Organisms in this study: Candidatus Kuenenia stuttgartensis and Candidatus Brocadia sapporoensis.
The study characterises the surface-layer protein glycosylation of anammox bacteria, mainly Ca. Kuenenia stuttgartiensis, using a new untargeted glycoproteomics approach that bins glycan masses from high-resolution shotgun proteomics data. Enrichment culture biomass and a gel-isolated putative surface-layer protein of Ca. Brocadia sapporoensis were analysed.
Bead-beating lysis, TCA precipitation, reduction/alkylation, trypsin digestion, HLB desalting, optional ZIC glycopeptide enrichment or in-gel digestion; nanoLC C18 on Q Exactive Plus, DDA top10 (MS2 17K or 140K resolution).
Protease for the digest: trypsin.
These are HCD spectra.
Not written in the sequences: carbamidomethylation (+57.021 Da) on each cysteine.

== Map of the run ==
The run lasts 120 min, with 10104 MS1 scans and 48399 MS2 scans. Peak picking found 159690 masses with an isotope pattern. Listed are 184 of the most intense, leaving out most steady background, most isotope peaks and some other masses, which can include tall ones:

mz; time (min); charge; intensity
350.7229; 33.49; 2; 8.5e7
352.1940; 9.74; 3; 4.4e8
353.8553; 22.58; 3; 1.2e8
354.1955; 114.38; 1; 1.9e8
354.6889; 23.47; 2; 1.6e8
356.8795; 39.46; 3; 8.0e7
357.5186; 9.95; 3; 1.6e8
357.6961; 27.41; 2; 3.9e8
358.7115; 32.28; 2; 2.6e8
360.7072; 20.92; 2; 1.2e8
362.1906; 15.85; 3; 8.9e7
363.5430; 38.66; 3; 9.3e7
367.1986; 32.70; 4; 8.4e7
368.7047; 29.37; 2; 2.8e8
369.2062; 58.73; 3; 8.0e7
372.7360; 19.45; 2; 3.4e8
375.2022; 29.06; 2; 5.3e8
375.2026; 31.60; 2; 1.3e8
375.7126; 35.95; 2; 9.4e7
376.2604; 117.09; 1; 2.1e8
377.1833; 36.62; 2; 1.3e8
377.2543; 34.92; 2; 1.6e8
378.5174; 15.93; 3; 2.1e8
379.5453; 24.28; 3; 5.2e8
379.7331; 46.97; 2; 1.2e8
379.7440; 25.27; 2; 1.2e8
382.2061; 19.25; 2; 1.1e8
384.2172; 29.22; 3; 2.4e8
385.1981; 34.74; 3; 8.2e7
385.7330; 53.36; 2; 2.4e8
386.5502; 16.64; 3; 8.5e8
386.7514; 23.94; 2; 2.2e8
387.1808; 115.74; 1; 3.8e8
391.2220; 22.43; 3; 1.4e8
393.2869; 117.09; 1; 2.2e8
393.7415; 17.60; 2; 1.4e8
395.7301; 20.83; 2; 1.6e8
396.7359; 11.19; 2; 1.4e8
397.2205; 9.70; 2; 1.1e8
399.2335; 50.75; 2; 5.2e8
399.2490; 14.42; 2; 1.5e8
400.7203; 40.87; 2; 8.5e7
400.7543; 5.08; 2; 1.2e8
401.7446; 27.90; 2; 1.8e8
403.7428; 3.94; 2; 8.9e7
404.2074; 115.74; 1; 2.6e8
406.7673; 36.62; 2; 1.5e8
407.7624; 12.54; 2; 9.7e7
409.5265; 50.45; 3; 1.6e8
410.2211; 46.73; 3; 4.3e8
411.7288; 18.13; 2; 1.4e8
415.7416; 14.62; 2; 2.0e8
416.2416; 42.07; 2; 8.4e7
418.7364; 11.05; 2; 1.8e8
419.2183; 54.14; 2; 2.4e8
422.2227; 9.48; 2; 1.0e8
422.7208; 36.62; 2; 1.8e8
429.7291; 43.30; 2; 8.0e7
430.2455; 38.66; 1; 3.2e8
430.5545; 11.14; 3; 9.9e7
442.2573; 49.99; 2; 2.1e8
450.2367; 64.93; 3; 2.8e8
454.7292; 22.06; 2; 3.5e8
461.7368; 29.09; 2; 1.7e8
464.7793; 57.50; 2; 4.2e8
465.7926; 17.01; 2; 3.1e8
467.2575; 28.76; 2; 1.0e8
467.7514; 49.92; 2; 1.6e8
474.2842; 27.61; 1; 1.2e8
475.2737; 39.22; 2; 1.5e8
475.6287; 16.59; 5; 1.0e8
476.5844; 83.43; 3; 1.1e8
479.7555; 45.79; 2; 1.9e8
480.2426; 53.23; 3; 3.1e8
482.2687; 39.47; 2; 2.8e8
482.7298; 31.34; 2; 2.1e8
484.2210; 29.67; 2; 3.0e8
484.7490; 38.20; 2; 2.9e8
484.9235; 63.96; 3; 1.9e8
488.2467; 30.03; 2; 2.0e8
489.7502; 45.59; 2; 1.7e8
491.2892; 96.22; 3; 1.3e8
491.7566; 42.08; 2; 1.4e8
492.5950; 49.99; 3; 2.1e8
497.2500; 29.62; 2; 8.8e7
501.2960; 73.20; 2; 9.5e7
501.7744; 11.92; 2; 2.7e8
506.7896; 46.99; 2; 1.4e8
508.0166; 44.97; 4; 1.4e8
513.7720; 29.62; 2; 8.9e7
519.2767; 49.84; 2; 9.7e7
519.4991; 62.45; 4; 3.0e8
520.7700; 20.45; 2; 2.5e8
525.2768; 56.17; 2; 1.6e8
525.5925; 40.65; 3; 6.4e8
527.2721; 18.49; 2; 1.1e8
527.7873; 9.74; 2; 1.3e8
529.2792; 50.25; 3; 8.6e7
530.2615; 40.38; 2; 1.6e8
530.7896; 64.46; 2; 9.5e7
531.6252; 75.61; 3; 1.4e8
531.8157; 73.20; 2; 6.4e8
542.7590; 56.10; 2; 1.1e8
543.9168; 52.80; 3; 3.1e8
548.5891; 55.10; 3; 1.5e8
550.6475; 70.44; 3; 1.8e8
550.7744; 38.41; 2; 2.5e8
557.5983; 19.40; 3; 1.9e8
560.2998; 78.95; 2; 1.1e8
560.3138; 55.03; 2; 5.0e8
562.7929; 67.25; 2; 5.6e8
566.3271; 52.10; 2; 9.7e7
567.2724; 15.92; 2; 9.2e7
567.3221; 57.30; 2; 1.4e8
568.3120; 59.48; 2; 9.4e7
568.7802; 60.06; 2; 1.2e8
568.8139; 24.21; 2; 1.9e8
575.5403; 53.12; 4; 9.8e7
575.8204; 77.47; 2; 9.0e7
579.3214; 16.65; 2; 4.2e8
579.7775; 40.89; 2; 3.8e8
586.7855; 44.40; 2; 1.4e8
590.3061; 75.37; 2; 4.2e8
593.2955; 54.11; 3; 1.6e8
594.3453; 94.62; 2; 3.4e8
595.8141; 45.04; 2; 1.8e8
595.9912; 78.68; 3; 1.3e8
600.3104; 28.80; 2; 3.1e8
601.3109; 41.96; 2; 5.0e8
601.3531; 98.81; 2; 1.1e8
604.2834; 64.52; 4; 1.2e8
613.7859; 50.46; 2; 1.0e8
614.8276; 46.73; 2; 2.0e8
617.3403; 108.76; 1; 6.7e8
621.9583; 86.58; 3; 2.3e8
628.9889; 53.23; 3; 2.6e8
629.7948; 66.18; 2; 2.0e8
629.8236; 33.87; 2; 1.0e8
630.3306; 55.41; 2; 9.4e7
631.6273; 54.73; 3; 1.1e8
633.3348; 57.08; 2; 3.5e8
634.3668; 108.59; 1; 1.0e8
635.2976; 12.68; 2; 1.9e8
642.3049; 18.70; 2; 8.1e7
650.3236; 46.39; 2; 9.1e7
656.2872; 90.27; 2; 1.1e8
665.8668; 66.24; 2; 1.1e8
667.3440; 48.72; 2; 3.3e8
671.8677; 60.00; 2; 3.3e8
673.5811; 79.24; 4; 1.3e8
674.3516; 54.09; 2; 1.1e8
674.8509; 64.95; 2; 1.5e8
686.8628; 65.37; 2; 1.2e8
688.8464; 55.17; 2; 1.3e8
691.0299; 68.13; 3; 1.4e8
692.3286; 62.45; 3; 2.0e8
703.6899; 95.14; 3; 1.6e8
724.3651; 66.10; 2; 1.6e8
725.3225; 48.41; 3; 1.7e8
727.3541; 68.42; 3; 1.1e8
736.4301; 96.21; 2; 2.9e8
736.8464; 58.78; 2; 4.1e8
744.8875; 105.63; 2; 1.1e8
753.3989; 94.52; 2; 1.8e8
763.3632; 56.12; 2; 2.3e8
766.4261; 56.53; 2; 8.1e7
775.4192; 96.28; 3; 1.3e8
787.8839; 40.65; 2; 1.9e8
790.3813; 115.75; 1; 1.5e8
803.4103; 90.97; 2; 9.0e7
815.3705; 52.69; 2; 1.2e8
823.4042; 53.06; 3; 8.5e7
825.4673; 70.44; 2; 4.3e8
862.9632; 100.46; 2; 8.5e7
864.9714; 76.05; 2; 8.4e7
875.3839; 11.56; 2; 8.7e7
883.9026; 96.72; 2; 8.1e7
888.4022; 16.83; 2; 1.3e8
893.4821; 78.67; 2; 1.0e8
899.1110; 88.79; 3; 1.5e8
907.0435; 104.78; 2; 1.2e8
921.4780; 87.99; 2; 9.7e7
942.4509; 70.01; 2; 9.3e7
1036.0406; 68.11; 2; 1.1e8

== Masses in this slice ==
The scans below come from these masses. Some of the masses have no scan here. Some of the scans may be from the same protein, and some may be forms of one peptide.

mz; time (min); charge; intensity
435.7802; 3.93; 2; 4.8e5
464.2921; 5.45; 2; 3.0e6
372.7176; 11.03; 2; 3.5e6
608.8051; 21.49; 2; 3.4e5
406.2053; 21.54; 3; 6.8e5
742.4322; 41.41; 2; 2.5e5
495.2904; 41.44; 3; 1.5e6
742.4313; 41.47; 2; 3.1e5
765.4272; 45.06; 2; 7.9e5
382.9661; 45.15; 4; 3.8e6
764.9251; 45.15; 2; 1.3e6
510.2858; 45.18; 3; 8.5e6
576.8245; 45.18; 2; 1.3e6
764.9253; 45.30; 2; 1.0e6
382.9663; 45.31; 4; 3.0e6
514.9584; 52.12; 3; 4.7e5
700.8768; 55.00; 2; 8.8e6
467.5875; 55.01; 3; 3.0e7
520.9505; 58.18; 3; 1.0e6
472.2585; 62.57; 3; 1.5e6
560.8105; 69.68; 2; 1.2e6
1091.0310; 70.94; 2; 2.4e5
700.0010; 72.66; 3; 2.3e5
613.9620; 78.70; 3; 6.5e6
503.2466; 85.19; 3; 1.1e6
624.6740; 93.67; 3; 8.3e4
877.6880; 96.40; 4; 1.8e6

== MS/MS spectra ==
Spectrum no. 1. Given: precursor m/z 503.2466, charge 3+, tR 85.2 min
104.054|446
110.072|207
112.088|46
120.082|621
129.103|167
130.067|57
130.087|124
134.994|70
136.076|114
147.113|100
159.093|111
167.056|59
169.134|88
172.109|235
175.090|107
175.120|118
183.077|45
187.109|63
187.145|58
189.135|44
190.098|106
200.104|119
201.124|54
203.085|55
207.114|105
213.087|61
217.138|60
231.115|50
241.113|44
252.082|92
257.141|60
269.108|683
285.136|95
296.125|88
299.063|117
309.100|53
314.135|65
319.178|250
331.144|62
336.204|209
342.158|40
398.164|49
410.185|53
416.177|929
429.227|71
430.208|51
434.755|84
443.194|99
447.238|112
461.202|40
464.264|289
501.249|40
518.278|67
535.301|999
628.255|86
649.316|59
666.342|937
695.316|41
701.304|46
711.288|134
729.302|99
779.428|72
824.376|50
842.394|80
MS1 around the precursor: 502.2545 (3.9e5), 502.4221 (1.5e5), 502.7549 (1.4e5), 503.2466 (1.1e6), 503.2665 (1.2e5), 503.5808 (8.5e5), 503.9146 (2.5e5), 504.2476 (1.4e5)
Hits:
1. HIVNAMLQCHER, probability 30%
Source protein: Polymyxin resistance protein PmrF (BIY37_02435, A0A1V6M2H0, Candidatus Brocadia), if the peptide is right
Assigned peaks: {"535.301": "b5", "666.342": "b6", "104.054": "imm(M)", "464.264": "b4", "110.072": "imm(H)", "175.120": "y1", "447.238": "b4-NH3", "842.394": "y6", "779.428": "b7", "518.278": "b5-NH3", "649.316": "b6-NH3", "112.088": "imm(R-NH3)"}

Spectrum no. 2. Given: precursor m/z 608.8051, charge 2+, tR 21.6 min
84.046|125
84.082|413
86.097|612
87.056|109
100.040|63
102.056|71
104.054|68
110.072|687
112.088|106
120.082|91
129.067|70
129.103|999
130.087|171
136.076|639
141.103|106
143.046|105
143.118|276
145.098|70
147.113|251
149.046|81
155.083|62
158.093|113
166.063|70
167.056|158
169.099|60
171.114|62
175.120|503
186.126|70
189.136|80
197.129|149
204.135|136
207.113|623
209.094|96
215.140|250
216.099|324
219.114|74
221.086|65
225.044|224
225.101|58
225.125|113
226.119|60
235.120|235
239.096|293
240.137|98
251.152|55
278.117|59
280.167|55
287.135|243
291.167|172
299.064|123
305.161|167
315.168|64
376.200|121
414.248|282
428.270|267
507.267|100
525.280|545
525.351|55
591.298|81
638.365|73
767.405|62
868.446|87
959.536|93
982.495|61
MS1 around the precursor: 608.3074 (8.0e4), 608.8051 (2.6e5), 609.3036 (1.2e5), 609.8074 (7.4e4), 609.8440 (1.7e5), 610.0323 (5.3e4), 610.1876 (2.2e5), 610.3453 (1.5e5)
Hits:
1. AYNTEIPHSGK, probability 99%
Source protein: Transcription termination factor Rho (rho, Q1PUV0, Kuenenia stuttgartiensis)
Assigned peaks: {"129.103": "y1-H2O", "110.072": "imm(H)", "136.076": "imm(Y)", "207.113": "a2", "86.097": "imm(L/I)", "525.280": "y5", "84.082": "imm(K-NH3)", "147.113": "y1", "291.167": "y3", "130.087": "y1-NH3", "204.135": "y2", "84.046": "imm(E-H2O)", "87.056": "imm(N)", "507.267": "y5-H2O", "868.446": "y8", "638.365": "y6", "102.056": "imm(E)", "186.126": "y2-H2O", "767.405": "y7", "982.495": "y9"}

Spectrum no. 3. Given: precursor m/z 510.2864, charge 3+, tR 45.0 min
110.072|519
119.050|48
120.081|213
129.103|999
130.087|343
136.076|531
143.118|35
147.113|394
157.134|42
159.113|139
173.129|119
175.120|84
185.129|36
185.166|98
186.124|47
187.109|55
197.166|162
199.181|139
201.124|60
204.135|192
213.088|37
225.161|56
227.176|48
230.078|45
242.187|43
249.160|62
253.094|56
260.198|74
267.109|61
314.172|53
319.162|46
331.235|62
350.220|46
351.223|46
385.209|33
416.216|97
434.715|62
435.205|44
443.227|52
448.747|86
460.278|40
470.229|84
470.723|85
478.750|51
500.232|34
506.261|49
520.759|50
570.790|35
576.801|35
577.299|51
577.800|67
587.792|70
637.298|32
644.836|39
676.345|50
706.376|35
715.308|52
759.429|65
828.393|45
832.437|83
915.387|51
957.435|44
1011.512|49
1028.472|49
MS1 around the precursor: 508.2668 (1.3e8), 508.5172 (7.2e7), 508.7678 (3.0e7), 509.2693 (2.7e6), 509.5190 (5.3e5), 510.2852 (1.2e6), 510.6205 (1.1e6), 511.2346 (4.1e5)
Hits:
1. KIIYDHDALEAIK, probability 99%
Source protein: Chaperonin GroEL (groEL, Q1PXW0, Kuenenia stuttgartiensis)
Assigned peaks: {"129.103": "y1-H2O", "136.076": "imm(Y)", "110.072": "imm(H)", "147.113": "y1", "130.087": "y1-NH3", "448.747": "y8++", "470.229": "b8-NH3++", "260.198": "y2", "587.792": "y10++", "759.429": "y7", "434.715": "b7-NH3++", "331.235": "y3", "225.161": "b2-NH3", "314.172": "int(ALE)", "443.227": "b7++", "478.750": "b8++", "506.261": "y9++", "1011.512": "y9", "242.187": "b2", "460.278": "y4", "385.209": "int(ALEA)"}

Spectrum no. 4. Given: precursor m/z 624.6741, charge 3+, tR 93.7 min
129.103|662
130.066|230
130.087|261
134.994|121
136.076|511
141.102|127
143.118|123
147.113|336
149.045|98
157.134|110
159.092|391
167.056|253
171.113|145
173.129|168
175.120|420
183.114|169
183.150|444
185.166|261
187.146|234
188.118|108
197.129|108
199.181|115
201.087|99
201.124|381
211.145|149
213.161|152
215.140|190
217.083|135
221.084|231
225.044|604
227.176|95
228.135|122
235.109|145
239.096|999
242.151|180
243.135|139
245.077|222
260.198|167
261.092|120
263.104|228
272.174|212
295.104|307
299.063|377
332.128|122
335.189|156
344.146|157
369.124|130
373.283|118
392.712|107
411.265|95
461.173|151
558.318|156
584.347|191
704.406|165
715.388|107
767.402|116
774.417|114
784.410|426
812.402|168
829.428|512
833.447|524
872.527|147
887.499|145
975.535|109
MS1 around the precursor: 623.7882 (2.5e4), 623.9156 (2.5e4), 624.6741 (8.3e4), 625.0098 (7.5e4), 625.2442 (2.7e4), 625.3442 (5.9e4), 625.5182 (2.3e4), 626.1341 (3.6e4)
Hits:
1. KVLNEMNPIEAMELLK, probability 99%
Source protein: Transcription termination factor Rho (rho, Q1PUV0, Kuenenia stuttgartiensis)
Assigned peaks: {"129.103": "y1-H2O", "833.447": "y7", "829.428": "b7", "147.113": "y1", "130.087": "y1-NH3", "187.146": "y3++", "584.347": "b5", "812.402": "b7-NH3", "260.198": "y2", "704.406": "y6", "461.173": "int(EAME)", "211.145": "b2-NH3", "332.128": "int(EAM)", "373.283": "y3", "715.388": "b6"}

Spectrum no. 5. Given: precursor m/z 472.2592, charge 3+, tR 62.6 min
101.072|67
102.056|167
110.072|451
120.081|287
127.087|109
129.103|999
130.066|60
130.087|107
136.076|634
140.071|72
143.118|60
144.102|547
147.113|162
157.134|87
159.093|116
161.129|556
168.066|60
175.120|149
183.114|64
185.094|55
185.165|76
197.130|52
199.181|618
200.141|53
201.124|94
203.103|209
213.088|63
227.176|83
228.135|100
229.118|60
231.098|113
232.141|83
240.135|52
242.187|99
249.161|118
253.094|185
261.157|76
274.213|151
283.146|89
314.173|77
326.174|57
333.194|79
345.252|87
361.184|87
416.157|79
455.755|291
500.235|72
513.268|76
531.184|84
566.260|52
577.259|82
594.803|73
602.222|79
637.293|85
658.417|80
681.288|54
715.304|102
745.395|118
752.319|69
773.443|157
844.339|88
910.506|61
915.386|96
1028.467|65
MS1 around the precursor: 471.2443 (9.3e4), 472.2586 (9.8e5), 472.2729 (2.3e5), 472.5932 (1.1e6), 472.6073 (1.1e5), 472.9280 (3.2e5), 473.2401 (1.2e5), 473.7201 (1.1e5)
Hits: no peptide assigned

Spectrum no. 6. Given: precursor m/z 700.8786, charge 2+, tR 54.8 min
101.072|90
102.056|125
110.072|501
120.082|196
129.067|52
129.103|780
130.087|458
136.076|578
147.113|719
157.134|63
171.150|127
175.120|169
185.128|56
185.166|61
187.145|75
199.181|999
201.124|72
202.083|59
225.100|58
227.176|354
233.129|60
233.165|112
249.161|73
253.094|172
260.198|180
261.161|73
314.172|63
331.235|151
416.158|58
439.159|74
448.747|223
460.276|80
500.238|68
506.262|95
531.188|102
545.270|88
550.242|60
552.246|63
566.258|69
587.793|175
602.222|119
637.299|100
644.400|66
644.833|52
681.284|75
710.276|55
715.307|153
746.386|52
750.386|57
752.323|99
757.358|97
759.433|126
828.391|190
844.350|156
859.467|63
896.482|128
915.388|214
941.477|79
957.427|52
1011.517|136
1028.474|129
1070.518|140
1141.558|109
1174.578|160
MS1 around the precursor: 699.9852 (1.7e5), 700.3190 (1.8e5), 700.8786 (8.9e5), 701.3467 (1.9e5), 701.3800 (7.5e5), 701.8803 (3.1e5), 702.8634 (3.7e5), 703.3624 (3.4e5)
Relative to scan 3, the neutral mass is about 128.09 Da lighter. Recurring here: scan 3's y2, y3, y4, y7, y8++, y9, y9++ and y10++.
Hits:
1. IIYDHDALEAIK, probability 99%
Source protein: Chaperonin GroEL (groEL, Q1PXW0, Kuenenia stuttgartiensis)
Assigned peaks: {"199.181": "a2", "129.103": "y1-H2O", "147.113": "y1", "136.076": "imm(Y)", "110.072": "imm(H)", "130.087": "y1-NH3", "227.176": "b2", "448.747": "y8++", "828.391": "b7", "260.198": "y2", "587.793": "y10++", "253.094": "int(DH)", "1174.578": "y10", "331.235": "y3", "1070.518": "b9", "1011.517": "y9", "896.482": "y8", "759.433": "y7", "102.056": "imm(E)", "1141.558": "b10", "531.188": "int(YDHD)", "757.358": "b6", "506.262": "y9++", "460.276": "y4", "941.477": "b8", "439.159": "int(DHDA)", "644.400": "y6", "157.134": "int(AL-CO)", "314.172": "int(ALE)", "225.100": "int(DH-CO)", "416.158": "int(YDH)", "185.128": "int(AL)"}

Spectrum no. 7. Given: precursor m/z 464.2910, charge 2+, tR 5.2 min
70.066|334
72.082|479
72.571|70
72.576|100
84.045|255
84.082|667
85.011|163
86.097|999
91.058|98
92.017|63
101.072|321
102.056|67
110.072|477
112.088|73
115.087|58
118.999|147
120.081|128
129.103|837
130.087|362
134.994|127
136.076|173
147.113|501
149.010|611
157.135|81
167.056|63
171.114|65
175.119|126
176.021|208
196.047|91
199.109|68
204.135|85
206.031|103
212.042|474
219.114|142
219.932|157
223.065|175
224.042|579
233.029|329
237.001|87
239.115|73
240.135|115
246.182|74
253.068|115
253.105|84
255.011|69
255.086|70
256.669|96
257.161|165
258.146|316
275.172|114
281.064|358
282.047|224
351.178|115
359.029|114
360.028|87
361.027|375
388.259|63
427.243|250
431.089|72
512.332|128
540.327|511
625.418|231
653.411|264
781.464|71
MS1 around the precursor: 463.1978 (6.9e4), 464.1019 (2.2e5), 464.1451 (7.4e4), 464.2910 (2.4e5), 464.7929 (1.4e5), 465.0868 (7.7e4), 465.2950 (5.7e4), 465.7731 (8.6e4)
Hits:
1. GRNVIIQK, probability 95%
Source protein: Chaperonin GroEL (groEL, Q1PXW0, Kuenenia stuttgartiensis)
Assigned peaks: {"86.097": "imm(L/I)", "129.103": "y1-H2O", "84.082": "imm(K-NH3)", "540.327": "b5", "147.113": "y1", "72.082": "imm(V)", "130.087": "y1-NH3", "101.072": "imm(Q)", "258.146": "y2-NH3", "653.411": "b6", "84.045": "imm(Q-NH3)", "427.243": "b4", "625.418": "a6", "257.161": "y2-H2O", "512.332": "a5", "275.172": "y2", "112.088": "imm(R-NH3)", "781.464": "b7", "388.259": "y3"}

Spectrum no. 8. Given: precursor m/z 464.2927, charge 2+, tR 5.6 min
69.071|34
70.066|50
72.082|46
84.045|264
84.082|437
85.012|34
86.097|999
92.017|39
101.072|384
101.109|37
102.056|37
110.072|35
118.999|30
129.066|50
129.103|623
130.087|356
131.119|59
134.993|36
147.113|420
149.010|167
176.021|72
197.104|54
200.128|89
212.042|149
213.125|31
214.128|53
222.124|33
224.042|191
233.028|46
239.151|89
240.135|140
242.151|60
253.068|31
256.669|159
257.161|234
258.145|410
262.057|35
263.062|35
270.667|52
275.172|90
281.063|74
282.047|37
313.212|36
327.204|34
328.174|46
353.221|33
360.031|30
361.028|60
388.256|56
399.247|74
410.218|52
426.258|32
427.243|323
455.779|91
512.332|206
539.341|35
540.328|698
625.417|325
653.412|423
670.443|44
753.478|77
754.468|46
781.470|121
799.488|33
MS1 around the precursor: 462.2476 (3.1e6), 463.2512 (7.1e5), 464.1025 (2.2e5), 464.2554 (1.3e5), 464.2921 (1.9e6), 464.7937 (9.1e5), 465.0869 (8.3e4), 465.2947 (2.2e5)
Same precursor as scan 7 and at about the same time. The peaks in common include scan 7's b4, b5, b6, b7, y1, y2 and y3.
Hits:
1. GRNVIIQK, probability 99%
Source protein: Chaperonin GroEL (groEL, Q1PXW0, Kuenenia stuttgartiensis)
Assigned peaks: {"86.097": "imm(L/I)", "540.328": "b5", "129.103": "y1-H2O", "84.082": "imm(K-NH3)", "653.412": "b6", "147.113": "y1", "258.145": "y2-NH3", "101.072": "imm(Q)", "130.087": "y1-NH3", "625.417": "a6", "427.243": "b4", "84.045": "imm(Q-NH3)", "257.161": "y2-H2O", "512.332": "a5", "781.470": "b7", "455.779": "precursor-NH3++", "275.172": "y2", "753.478": "a7", "399.247": "a4", "242.151": "int(IQ)", "388.256": "y3", "197.104": "b2-NH3", "214.128": "b2", "270.667": "b5++", "410.218": "b4-NH3", "328.174": "b3", "72.082": "imm(V)", "101.109": "imm(K)", "327.204": "int(NVI)"}

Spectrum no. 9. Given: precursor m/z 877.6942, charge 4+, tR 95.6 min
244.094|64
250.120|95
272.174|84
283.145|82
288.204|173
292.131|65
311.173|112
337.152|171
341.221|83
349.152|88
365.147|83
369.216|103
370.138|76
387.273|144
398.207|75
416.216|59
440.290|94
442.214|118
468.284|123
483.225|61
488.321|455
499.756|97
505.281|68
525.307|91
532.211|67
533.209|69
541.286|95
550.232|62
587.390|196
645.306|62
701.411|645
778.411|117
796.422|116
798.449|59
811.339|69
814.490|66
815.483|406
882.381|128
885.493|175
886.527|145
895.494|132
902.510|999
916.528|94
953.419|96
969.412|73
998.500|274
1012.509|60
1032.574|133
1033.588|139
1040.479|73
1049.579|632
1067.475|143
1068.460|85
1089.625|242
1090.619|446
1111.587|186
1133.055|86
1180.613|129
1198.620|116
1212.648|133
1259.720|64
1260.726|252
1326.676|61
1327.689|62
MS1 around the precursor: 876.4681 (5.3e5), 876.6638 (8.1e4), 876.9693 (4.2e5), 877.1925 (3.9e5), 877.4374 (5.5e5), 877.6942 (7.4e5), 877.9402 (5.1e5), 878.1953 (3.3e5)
Hits: no peptide assigned

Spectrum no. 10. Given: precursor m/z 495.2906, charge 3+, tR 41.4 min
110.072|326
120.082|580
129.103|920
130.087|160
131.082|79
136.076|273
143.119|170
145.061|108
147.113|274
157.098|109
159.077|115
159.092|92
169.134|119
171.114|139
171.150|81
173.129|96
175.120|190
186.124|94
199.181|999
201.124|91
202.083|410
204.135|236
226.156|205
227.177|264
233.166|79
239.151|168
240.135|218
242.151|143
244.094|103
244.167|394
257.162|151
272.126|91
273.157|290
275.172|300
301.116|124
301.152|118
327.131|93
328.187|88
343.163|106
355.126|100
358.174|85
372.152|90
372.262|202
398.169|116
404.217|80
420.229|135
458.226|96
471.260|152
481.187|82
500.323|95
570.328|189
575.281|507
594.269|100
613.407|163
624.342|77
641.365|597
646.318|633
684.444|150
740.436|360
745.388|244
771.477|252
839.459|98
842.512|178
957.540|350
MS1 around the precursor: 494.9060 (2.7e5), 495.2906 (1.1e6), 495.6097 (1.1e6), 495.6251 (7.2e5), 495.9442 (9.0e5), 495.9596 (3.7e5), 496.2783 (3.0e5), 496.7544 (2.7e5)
Hits:
1. ILSGGVDASALQKPK, probability 99%
Source protein: Transcription termination factor Rho (rho, Q1PUV0, Kuenenia stuttgartiensis)
Assigned peaks: {"199.181": "a2", "129.103": "y1-H2O", "202.083": "int(SGG)", "244.167": "y2", "957.540": "y9", "147.113": "y1", "227.177": "b2", "771.477": "y7", "226.156": "y2-H2O", "372.262": "y3", "842.512": "y8", "613.407": "y5", "130.087": "y1-NH3", "684.444": "y6", "242.151": "y4-NH3++", "301.152": "int(SGGV)", "343.163": "int(GVDA)", "500.323": "y4", "272.126": "int(GVD)", "624.342": "b7-H2O"}
Further peaks fit a co-eluting peptide: KNDIVAVVAGNEAGK/3 at m/z 495.61, with y2 204.135, y3 275.172, b3 358.174, y4 404.217, b4 471.260, b5 570.328, y6 575.281, b6 641.365, y7 646.318, b7 740.436, y8 745.388

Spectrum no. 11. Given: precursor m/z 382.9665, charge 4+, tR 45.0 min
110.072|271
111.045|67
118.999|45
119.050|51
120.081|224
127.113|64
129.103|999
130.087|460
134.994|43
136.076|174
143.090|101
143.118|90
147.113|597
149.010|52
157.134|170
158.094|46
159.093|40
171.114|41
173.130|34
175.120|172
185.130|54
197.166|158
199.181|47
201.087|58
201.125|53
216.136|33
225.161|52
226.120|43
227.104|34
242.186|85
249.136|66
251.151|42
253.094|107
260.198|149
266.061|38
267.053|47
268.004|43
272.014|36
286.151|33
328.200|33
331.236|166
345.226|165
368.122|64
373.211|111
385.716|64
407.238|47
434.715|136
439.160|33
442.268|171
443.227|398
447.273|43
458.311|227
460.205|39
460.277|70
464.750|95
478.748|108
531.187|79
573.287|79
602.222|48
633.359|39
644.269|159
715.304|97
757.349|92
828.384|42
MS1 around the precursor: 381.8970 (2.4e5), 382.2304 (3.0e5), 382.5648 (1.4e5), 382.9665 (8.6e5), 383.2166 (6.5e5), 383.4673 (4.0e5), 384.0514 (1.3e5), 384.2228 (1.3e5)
The same neutral mass as scan 3, at another charge and at about the same time. Shared peaks include scan 3's b2, b7++, b8++, y1, y2, y3 and y4.
Hits:
1. KIIYDHDALEAIK, probability 99%
Source protein: Chaperonin GroEL (groEL, Q1PXW0, Kuenenia stuttgartiensis)
Assigned peaks: {"129.103": "y1-H2O", "147.113": "y1", "130.087": "y1-NH3", "443.227": "b7++", "110.072": "imm(H)", "136.076": "imm(Y)", "442.268": "y4-H2O", "331.236": "y3", "260.198": "y2", "434.715": "b7-NH3++", "478.748": "b8++", "242.186": "b2", "531.187": "int(YDHD)", "460.277": "y4", "368.122": "int(DHD)", "385.716": "b6++", "225.161": "b2-NH3", "633.359": "b5", "439.160": "int(DHDA)"}
Further peaks fit a co-eluting peptide: SKEDIIIGLR/3 at m/z 381.90, with y1 175.120, b2 216.136, y3 345.226, y4 458.311, b4 460.205, b5 573.287

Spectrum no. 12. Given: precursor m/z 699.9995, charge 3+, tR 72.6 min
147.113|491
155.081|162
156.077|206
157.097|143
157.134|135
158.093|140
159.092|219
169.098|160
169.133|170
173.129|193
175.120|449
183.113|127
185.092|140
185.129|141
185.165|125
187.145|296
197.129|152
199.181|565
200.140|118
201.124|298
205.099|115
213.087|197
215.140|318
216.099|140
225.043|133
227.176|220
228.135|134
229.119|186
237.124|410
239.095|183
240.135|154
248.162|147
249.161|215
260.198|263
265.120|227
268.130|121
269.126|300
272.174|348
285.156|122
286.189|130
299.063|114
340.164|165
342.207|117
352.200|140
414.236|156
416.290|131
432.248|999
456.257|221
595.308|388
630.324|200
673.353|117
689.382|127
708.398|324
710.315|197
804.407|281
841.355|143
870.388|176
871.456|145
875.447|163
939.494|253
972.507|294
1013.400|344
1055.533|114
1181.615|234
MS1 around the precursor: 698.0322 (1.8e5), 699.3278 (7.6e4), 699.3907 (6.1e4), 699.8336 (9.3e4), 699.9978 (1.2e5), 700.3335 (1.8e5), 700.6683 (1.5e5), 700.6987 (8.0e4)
Hits:
1. TLHQDDMDGITYLYPSTK, probability 99%
Source protein: Putative matrilysin (Metalloproteinase) (matrin, Q1Q3G3, Kuenenia stuttgartiensis)
Assigned peaks: {"432.248": "y4", "147.113": "y1", "595.308": "y5", "1013.400": "b9", "708.398": "y6", "215.140": "b2", "187.145": "a2", "972.507": "y8", "710.315": "b6", "414.236": "y4-H2O", "197.129": "b2-H2O", "248.162": "y2", "871.456": "y7", "841.355": "b7", "352.200": "b3"}

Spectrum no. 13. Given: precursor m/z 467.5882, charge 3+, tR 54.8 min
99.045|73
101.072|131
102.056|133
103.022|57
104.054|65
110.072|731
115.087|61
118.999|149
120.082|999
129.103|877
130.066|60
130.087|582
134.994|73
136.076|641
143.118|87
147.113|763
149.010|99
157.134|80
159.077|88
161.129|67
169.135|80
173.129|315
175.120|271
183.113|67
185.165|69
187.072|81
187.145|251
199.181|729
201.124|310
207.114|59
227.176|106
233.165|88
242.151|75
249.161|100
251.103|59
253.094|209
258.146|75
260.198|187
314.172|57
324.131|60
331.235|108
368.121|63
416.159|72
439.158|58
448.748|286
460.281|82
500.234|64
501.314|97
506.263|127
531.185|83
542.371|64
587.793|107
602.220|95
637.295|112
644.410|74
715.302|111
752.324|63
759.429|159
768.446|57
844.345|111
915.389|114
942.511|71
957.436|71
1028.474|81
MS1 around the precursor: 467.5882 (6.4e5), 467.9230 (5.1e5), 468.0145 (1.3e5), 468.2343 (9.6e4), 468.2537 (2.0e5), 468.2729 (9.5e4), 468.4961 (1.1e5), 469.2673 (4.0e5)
The same neutral mass as scan 6, in a different charge state and at about the same time. The peaks in common include that scan's y2, y3, y4, y6, y7, y8++, y9++ and y10++.
Hits:
1. IIYDHDALEAIK, probability 99%
Source protein: Chaperonin GroEL (groEL, Q1PXW0, Kuenenia stuttgartiensis)
Assigned peaks: {"129.103": "y1-H2O", "147.113": "y1", "110.072": "imm(H)", "199.181": "a2", "136.076": "imm(Y)", "130.087": "y1-NH3", "448.748": "y8++", "253.094": "int(DH)", "260.198": "y2", "759.429": "y7", "102.056": "imm(E)", "506.263": "y9++", "331.235": "y3", "587.793": "y10++", "227.176": "b2", "159.077": "int(DA-CO)", "531.185": "int(YDHD)", "460.281": "y4", "187.072": "int(DA)", "644.410": "y6", "416.159": "int(YDH)", "368.121": "int(DHD)", "324.131": "int(HDA)", "439.158": "int(DHDA)", "314.172": "int(ALE)"}

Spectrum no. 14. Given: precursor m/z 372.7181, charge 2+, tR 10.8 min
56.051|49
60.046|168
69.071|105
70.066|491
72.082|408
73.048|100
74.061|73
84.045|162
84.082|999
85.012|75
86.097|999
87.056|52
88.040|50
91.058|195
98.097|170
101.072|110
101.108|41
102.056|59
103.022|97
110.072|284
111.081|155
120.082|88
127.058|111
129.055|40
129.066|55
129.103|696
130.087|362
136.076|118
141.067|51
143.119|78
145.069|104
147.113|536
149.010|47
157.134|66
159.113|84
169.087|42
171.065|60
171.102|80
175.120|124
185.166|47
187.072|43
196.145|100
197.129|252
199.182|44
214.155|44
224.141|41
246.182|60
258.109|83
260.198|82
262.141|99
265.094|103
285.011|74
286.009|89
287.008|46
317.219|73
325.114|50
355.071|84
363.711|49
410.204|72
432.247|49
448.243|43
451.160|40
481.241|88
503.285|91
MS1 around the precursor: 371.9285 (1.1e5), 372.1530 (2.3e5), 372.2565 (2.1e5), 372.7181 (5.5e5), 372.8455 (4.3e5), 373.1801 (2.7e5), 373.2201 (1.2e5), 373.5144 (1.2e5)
Hits:
1. QLADAVK, probability 90%
Source protein: Chaperonin GroEL (groEL, Q1PXW0, Kuenenia stuttgartiensis)
Assigned peaks: {"84.082": "imm(K-NH3)", "86.097": "imm(L/I)", "129.103": "y1-H2O", "147.113": "y1", "72.082": "imm(V)", "130.087": "y1-NH3", "84.045": "imm(Q-NH3)", "101.072": "a1", "503.285": "y5", "481.241": "b5-H2O", "258.109": "int(ADA)", "317.219": "y3", "410.204": "b4-H2O", "246.182": "y2", "88.040": "imm(D)", "432.247": "y4", "363.711": "precursor-H2O++", "214.155": "a2", "224.141": "b2-H2O", "101.108": "imm(K)"}

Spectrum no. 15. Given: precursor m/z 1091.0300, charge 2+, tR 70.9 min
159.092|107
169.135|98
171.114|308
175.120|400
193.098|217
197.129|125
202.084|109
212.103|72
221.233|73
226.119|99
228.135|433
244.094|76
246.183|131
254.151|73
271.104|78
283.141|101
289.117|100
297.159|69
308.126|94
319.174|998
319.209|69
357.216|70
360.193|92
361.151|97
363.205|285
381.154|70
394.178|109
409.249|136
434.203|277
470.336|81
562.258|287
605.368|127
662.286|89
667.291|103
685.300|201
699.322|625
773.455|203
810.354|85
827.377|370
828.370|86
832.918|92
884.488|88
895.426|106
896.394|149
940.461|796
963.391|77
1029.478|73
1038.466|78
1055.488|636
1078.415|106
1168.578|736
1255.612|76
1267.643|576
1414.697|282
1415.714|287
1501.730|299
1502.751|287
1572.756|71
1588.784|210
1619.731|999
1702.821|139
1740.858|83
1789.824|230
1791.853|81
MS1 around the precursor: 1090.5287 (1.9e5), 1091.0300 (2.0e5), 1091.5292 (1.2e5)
Hits: none found
Part of the spectrum fits: VAGYSNSSFVIDLQHQDGSR/2 at m/z 1090.53, with b2 171.114, y1 175.120, b3 228.135, y3 319.174, y4 434.203, y5 562.258, y6 699.322, y7 827.377, y8 940.461, y9 1055.488, y10 1168.578, y11 1267.643, y13 1501.730, y15 1702.821

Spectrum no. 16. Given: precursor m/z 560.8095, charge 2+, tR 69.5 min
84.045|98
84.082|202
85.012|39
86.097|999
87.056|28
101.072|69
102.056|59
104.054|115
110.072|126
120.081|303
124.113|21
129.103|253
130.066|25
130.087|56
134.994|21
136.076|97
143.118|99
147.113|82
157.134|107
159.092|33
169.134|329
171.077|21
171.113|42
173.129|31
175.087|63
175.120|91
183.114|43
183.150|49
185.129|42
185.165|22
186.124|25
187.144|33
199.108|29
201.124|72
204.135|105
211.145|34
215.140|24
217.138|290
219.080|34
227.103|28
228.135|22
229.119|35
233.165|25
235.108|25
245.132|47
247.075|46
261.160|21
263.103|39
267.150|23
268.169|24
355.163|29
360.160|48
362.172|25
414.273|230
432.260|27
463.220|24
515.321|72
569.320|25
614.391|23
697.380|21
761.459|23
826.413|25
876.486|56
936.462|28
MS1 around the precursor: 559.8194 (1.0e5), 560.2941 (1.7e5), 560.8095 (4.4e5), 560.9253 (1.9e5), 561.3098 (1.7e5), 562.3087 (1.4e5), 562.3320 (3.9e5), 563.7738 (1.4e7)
Hits:
1. IMDFVTPIGK, probability 99%
Source protein: Transcription termination factor Rho (rho, Q1PUV0, Kuenenia stuttgartiensis)
Assigned peaks: {"86.097": "imm(L/I)", "120.081": "imm(F)", "217.138": "a2", "129.103": "y1-H2O", "414.273": "y4", "84.082": "imm(K-NH3)", "104.054": "imm(M)", "204.135": "y2", "143.118": "int(IG-CO)", "147.113": "y1", "201.124": "int(VT)", "515.321": "y5", "876.486": "y8", "130.087": "y1-NH3", "183.150": "int(PI-CO)", "360.160": "b3", "245.132": "b2", "247.075": "int(MD)", "183.114": "int(VT-H2O)", "171.113": "int(IG)", "263.103": "int(DF)", "211.145": "int(PI)", "219.080": "int(MD-CO)", "173.129": "int(VT-CO)", "199.108": "int(TP)", "186.124": "y2-H2O", "362.172": "int(DFV)", "235.108": "int(DF-CO)", "268.169": "int(PIG)", "463.220": "int(DFVT)", "761.459": "y7", "614.391": "y6"}

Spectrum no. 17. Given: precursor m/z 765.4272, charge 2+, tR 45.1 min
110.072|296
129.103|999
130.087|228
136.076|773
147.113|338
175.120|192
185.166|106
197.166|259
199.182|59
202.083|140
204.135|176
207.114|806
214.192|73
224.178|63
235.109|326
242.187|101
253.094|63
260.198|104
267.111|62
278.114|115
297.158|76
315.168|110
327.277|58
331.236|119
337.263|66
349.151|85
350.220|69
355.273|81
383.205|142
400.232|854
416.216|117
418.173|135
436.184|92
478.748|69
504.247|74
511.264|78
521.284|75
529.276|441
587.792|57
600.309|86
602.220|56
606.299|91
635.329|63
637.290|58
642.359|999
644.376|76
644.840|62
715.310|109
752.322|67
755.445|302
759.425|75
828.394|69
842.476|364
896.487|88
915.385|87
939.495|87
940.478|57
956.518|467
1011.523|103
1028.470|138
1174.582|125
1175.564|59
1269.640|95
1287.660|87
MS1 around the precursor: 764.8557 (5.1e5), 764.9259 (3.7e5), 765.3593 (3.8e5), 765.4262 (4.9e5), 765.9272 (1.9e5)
Hits:
1. KIIYDHDALEAIK as its M+1 isotope, probability 99%
Source protein: Chaperonin GroEL (groEL, Q1PXW0, Kuenenia stuttgartiensis)
Assigned peaks: {"129.103": "y1-H2O", "136.076": "imm(Y)", "147.113": "y1", "110.072": "imm(H)", "130.087": "y1-NH3", "1174.582": "y10", "331.236": "y3", "260.198": "y2", "1011.523": "y9", "242.187": "b2", "1269.640": "b11", "896.487": "y8", "1287.660": "y11", "355.273": "b3", "759.425": "y7", "214.192": "a2", "478.748": "b8++", "337.263": "b3-H2O", "224.178": "b2-H2O", "635.329": "b11++", "327.277": "a3", "587.792": "y10++"}

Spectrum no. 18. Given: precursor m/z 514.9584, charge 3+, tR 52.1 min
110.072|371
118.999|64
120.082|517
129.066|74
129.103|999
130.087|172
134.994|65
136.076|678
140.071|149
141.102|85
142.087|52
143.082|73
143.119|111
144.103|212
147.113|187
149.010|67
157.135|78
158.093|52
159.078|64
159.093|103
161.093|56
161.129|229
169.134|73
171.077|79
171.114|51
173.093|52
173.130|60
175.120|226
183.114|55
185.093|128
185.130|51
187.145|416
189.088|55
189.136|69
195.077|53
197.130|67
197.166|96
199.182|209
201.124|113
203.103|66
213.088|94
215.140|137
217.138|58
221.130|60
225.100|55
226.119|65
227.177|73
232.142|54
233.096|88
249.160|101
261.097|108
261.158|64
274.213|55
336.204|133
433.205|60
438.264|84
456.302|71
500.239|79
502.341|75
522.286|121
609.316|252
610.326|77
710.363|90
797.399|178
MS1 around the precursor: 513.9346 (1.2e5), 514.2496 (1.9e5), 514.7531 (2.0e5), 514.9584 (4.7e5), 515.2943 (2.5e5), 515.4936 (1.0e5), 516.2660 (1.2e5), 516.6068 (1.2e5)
Hits: no reliable match

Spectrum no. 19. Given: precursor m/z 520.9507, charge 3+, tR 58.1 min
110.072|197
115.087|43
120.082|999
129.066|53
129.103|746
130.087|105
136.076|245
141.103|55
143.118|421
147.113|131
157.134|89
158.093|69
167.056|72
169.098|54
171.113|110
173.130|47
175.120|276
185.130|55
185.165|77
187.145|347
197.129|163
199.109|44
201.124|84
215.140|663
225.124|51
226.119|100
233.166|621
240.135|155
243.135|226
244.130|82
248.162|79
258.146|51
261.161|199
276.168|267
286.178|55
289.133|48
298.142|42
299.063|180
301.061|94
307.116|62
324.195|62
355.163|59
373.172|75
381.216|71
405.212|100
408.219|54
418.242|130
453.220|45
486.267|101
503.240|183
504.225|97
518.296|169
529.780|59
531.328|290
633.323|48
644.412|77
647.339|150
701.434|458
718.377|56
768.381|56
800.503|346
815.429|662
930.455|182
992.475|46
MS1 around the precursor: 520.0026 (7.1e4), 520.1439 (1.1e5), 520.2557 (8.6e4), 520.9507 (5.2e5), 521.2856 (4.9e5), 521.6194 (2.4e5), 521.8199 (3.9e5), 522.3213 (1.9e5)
Hits:
1. LFLEKDPAELETR, probability 99%
Source protein: Transcription termination factor Rho (rho, Q1PUV0, Kuenenia stuttgartiensis)
Assigned peaks: {"120.082": "imm(F)", "815.429": "y7", "233.166": "a2", "175.120": "y1", "276.168": "y2", "261.161": "b2", "930.455": "y8", "518.296": "y4", "647.339": "y5", "405.212": "y3", "373.172": "int(EKD)", "158.093": "y1-NH3", "355.163": "int(EKD-H2O)", "529.780": "y9++", "718.377": "y6", "408.219": "y7++", "298.142": "int(PAE)"}

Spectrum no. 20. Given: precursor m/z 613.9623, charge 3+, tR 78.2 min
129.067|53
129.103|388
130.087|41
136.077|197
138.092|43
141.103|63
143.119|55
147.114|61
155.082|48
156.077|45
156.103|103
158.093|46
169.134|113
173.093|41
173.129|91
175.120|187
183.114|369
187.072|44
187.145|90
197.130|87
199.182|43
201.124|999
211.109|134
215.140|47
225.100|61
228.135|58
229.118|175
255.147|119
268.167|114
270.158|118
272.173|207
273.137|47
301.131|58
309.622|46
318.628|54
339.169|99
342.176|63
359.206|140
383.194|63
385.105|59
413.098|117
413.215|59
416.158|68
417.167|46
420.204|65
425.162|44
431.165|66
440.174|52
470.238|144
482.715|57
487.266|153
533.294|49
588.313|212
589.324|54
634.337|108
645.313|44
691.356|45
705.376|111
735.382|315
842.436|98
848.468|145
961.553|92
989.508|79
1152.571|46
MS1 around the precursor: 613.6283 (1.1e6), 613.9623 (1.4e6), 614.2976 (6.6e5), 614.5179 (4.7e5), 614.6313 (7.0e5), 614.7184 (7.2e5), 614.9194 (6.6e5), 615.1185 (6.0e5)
Hits: unidentified

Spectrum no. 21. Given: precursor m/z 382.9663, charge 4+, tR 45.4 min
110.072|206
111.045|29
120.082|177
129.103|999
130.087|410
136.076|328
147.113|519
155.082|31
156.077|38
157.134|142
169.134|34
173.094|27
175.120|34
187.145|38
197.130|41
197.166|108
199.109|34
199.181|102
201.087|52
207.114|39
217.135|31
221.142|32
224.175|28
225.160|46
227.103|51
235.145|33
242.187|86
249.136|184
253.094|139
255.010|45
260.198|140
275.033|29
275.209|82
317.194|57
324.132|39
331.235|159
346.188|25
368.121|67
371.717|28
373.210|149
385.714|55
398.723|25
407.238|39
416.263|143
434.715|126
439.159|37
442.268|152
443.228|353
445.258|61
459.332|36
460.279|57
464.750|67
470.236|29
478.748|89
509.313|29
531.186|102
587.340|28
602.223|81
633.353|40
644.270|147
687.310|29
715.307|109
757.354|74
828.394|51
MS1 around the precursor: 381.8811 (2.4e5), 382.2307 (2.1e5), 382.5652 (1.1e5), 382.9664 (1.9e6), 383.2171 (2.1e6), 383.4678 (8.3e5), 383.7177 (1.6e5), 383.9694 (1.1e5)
Same precursor as scan 11 and at about the same time. The peaks in common include that scan's b2, b6++, b7++, b8++, y1, y2, y3 and y4.
Hits:
1. KIIYDHDALEAIK, probability 99%
Source protein: Chaperonin GroEL (groEL, Q1PXW0, Kuenenia stuttgartiensis)
Assigned peaks: {"129.103": "y1-H2O", "147.113": "y1", "130.087": "y1-NH3", "443.228": "b7++", "136.076": "imm(Y)", "110.072": "imm(H)", "331.235": "y3", "442.268": "y4-H2O", "260.198": "y2", "253.094": "int(DH)", "434.715": "b7-NH3++", "531.186": "int(YDHD)", "478.748": "b8++", "242.187": "b2", "368.121": "int(DHD)", "460.279": "y4", "385.714": "b6++", "201.087": "int(EA)", "225.160": "b2-NH3", "324.132": "int(HDA)", "439.159": "int(DHDA)", "169.134": "b3-H2O++", "470.236": "b8-NH3++", "224.175": "b2-H2O", "173.094": "int(EA-CO)"}

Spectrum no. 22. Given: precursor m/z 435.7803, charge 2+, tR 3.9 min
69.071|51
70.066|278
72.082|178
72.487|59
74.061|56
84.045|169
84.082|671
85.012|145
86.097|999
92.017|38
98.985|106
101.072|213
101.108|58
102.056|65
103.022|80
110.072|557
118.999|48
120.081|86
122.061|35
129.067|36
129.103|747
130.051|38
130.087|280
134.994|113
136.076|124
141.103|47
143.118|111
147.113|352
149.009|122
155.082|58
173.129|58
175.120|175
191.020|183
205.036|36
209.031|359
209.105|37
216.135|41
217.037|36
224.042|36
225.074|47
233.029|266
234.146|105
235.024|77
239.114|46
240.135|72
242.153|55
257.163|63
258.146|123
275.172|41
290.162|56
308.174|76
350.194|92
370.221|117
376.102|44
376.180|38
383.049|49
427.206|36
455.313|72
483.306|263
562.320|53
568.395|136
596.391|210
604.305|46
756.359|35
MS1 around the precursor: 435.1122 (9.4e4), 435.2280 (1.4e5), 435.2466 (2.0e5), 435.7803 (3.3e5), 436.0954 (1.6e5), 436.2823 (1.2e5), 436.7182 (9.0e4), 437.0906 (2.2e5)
Relative to scan 7, this peptide measures about 57.02 Da lighter. The peaks in common include scan 7's y1 and y2. Moved by the same mass: scan 7's b4 to 370.221 (b3 here), b5 to 483.306 (b4 here), b6 to 596.391 (b5 here).
Hits:
1. RNVIIQK, probability 95%
Source protein: Chaperonin GroEL (groEL, Q1PXW0, Kuenenia stuttgartiensis)
Assigned peaks: {"86.097": "imm(L/I)", "129.103": "y1-H2O", "84.082": "imm(K-NH3)", "147.113": "y1", "130.087": "y1-NH3", "483.306": "b4", "101.072": "imm(Q)", "596.391": "b5", "72.082": "imm(V)", "84.045": "imm(Q-NH3)", "568.395": "a5", "258.146": "y2-NH3", "370.221": "b3", "455.313": "a4", "257.163": "y2-H2O", "101.108": "imm(K)", "242.153": "b4++", "275.172": "y2"}

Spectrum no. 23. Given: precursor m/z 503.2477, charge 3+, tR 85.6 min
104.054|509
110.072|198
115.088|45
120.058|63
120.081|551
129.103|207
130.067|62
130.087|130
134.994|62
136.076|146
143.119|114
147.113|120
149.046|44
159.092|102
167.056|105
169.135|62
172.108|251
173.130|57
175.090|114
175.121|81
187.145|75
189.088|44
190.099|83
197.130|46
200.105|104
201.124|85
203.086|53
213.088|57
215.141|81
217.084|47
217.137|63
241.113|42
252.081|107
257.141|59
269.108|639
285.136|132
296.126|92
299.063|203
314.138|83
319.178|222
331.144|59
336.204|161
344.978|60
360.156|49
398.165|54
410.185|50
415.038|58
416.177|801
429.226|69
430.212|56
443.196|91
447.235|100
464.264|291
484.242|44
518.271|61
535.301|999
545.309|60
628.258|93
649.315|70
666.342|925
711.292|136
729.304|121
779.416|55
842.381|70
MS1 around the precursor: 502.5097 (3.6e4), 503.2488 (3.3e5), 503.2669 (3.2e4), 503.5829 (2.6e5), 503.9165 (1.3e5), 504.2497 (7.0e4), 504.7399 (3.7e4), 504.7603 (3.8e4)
Hits:
1. HIVNAMLQCHER, probability 30%
Source protein: Polymyxin resistance protein PmrF (BIY37_02435, A0A1V6M2H0, Candidatus Brocadia), if the peptide is right
Assigned peaks: {"535.301": "b5", "666.342": "b6", "104.054": "imm(M)", "464.264": "b4", "110.072": "imm(H)", "711.292": "y5-H2O", "729.304": "y5", "447.235": "b4-NH3", "175.121": "y1", "649.315": "b6-NH3", "842.381": "y6", "518.271": "b5-NH3", "430.212": "int(NAML)", "779.416": "b7"}

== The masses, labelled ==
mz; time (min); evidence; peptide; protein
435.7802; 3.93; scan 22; RNVIIQK; groEL
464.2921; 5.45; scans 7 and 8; GRNVIIQK; groEL
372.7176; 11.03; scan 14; QLADAVK; groEL
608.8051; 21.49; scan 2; AYNTEIPHSGK; rho
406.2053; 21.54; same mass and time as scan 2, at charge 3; AYNTEIPHSGK; rho
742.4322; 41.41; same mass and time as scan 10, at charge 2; ILSGGVDASALQKPK; rho
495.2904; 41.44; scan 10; ILSGGVDASALQKPK; rho
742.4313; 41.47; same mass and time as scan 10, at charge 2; ILSGGVDASALQKPK; rho
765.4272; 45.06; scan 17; KIIYDHDALEAIK as its M+1 isotope; groEL
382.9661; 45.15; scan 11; KIIYDHDALEAIK; groEL
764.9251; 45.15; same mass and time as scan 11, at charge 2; KIIYDHDALEAIK; groEL
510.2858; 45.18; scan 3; KIIYDHDALEAIK; groEL
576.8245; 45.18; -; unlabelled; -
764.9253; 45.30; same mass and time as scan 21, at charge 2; KIIYDHDALEAIK; groEL
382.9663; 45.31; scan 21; KIIYDHDALEAIK; groEL
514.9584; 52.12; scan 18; unlabelled; -
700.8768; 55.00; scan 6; IIYDHDALEAIK; groEL
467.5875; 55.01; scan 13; IIYDHDALEAIK; groEL
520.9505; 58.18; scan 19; LFLEKDPAELETR; rho
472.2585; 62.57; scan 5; unlabelled; -
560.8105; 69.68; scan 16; IMDFVTPIGK; rho
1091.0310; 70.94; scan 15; unlabelled; -
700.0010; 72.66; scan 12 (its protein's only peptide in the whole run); TLHQDDMDGITYLYPSTK; matrin (rests on one peptide)
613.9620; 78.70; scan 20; unlabelled; -
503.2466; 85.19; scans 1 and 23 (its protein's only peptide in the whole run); HIVNAMLQCHER (only a guess); Polymyxin resistance protein PmrF (A0A1V6M2H0), if the peptide is right (rests on one peptide)
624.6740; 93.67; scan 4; KVLNEMNPIEAMELLK; rho
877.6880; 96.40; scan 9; unlabelled; -

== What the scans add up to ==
- Scans 2, 4, 10, 16 and 19: 5 peptides of Transcription termination factor Rho (rho, Q1PUV0, Kuenenia stuttgartiensis). These scans cover residues 180-202, 305-330 and 417-432 of its 453 residues.
- Scans 3, 6, 7, 8, 11, 13, 14, 17, 21 and 22: 5 peptides of Chaperonin GroEL (groEL, Q1PXW0, Kuenenia stuttgartiensis). These scans cover residues 47-59, 64-70 and 77-84 of its 587 residues.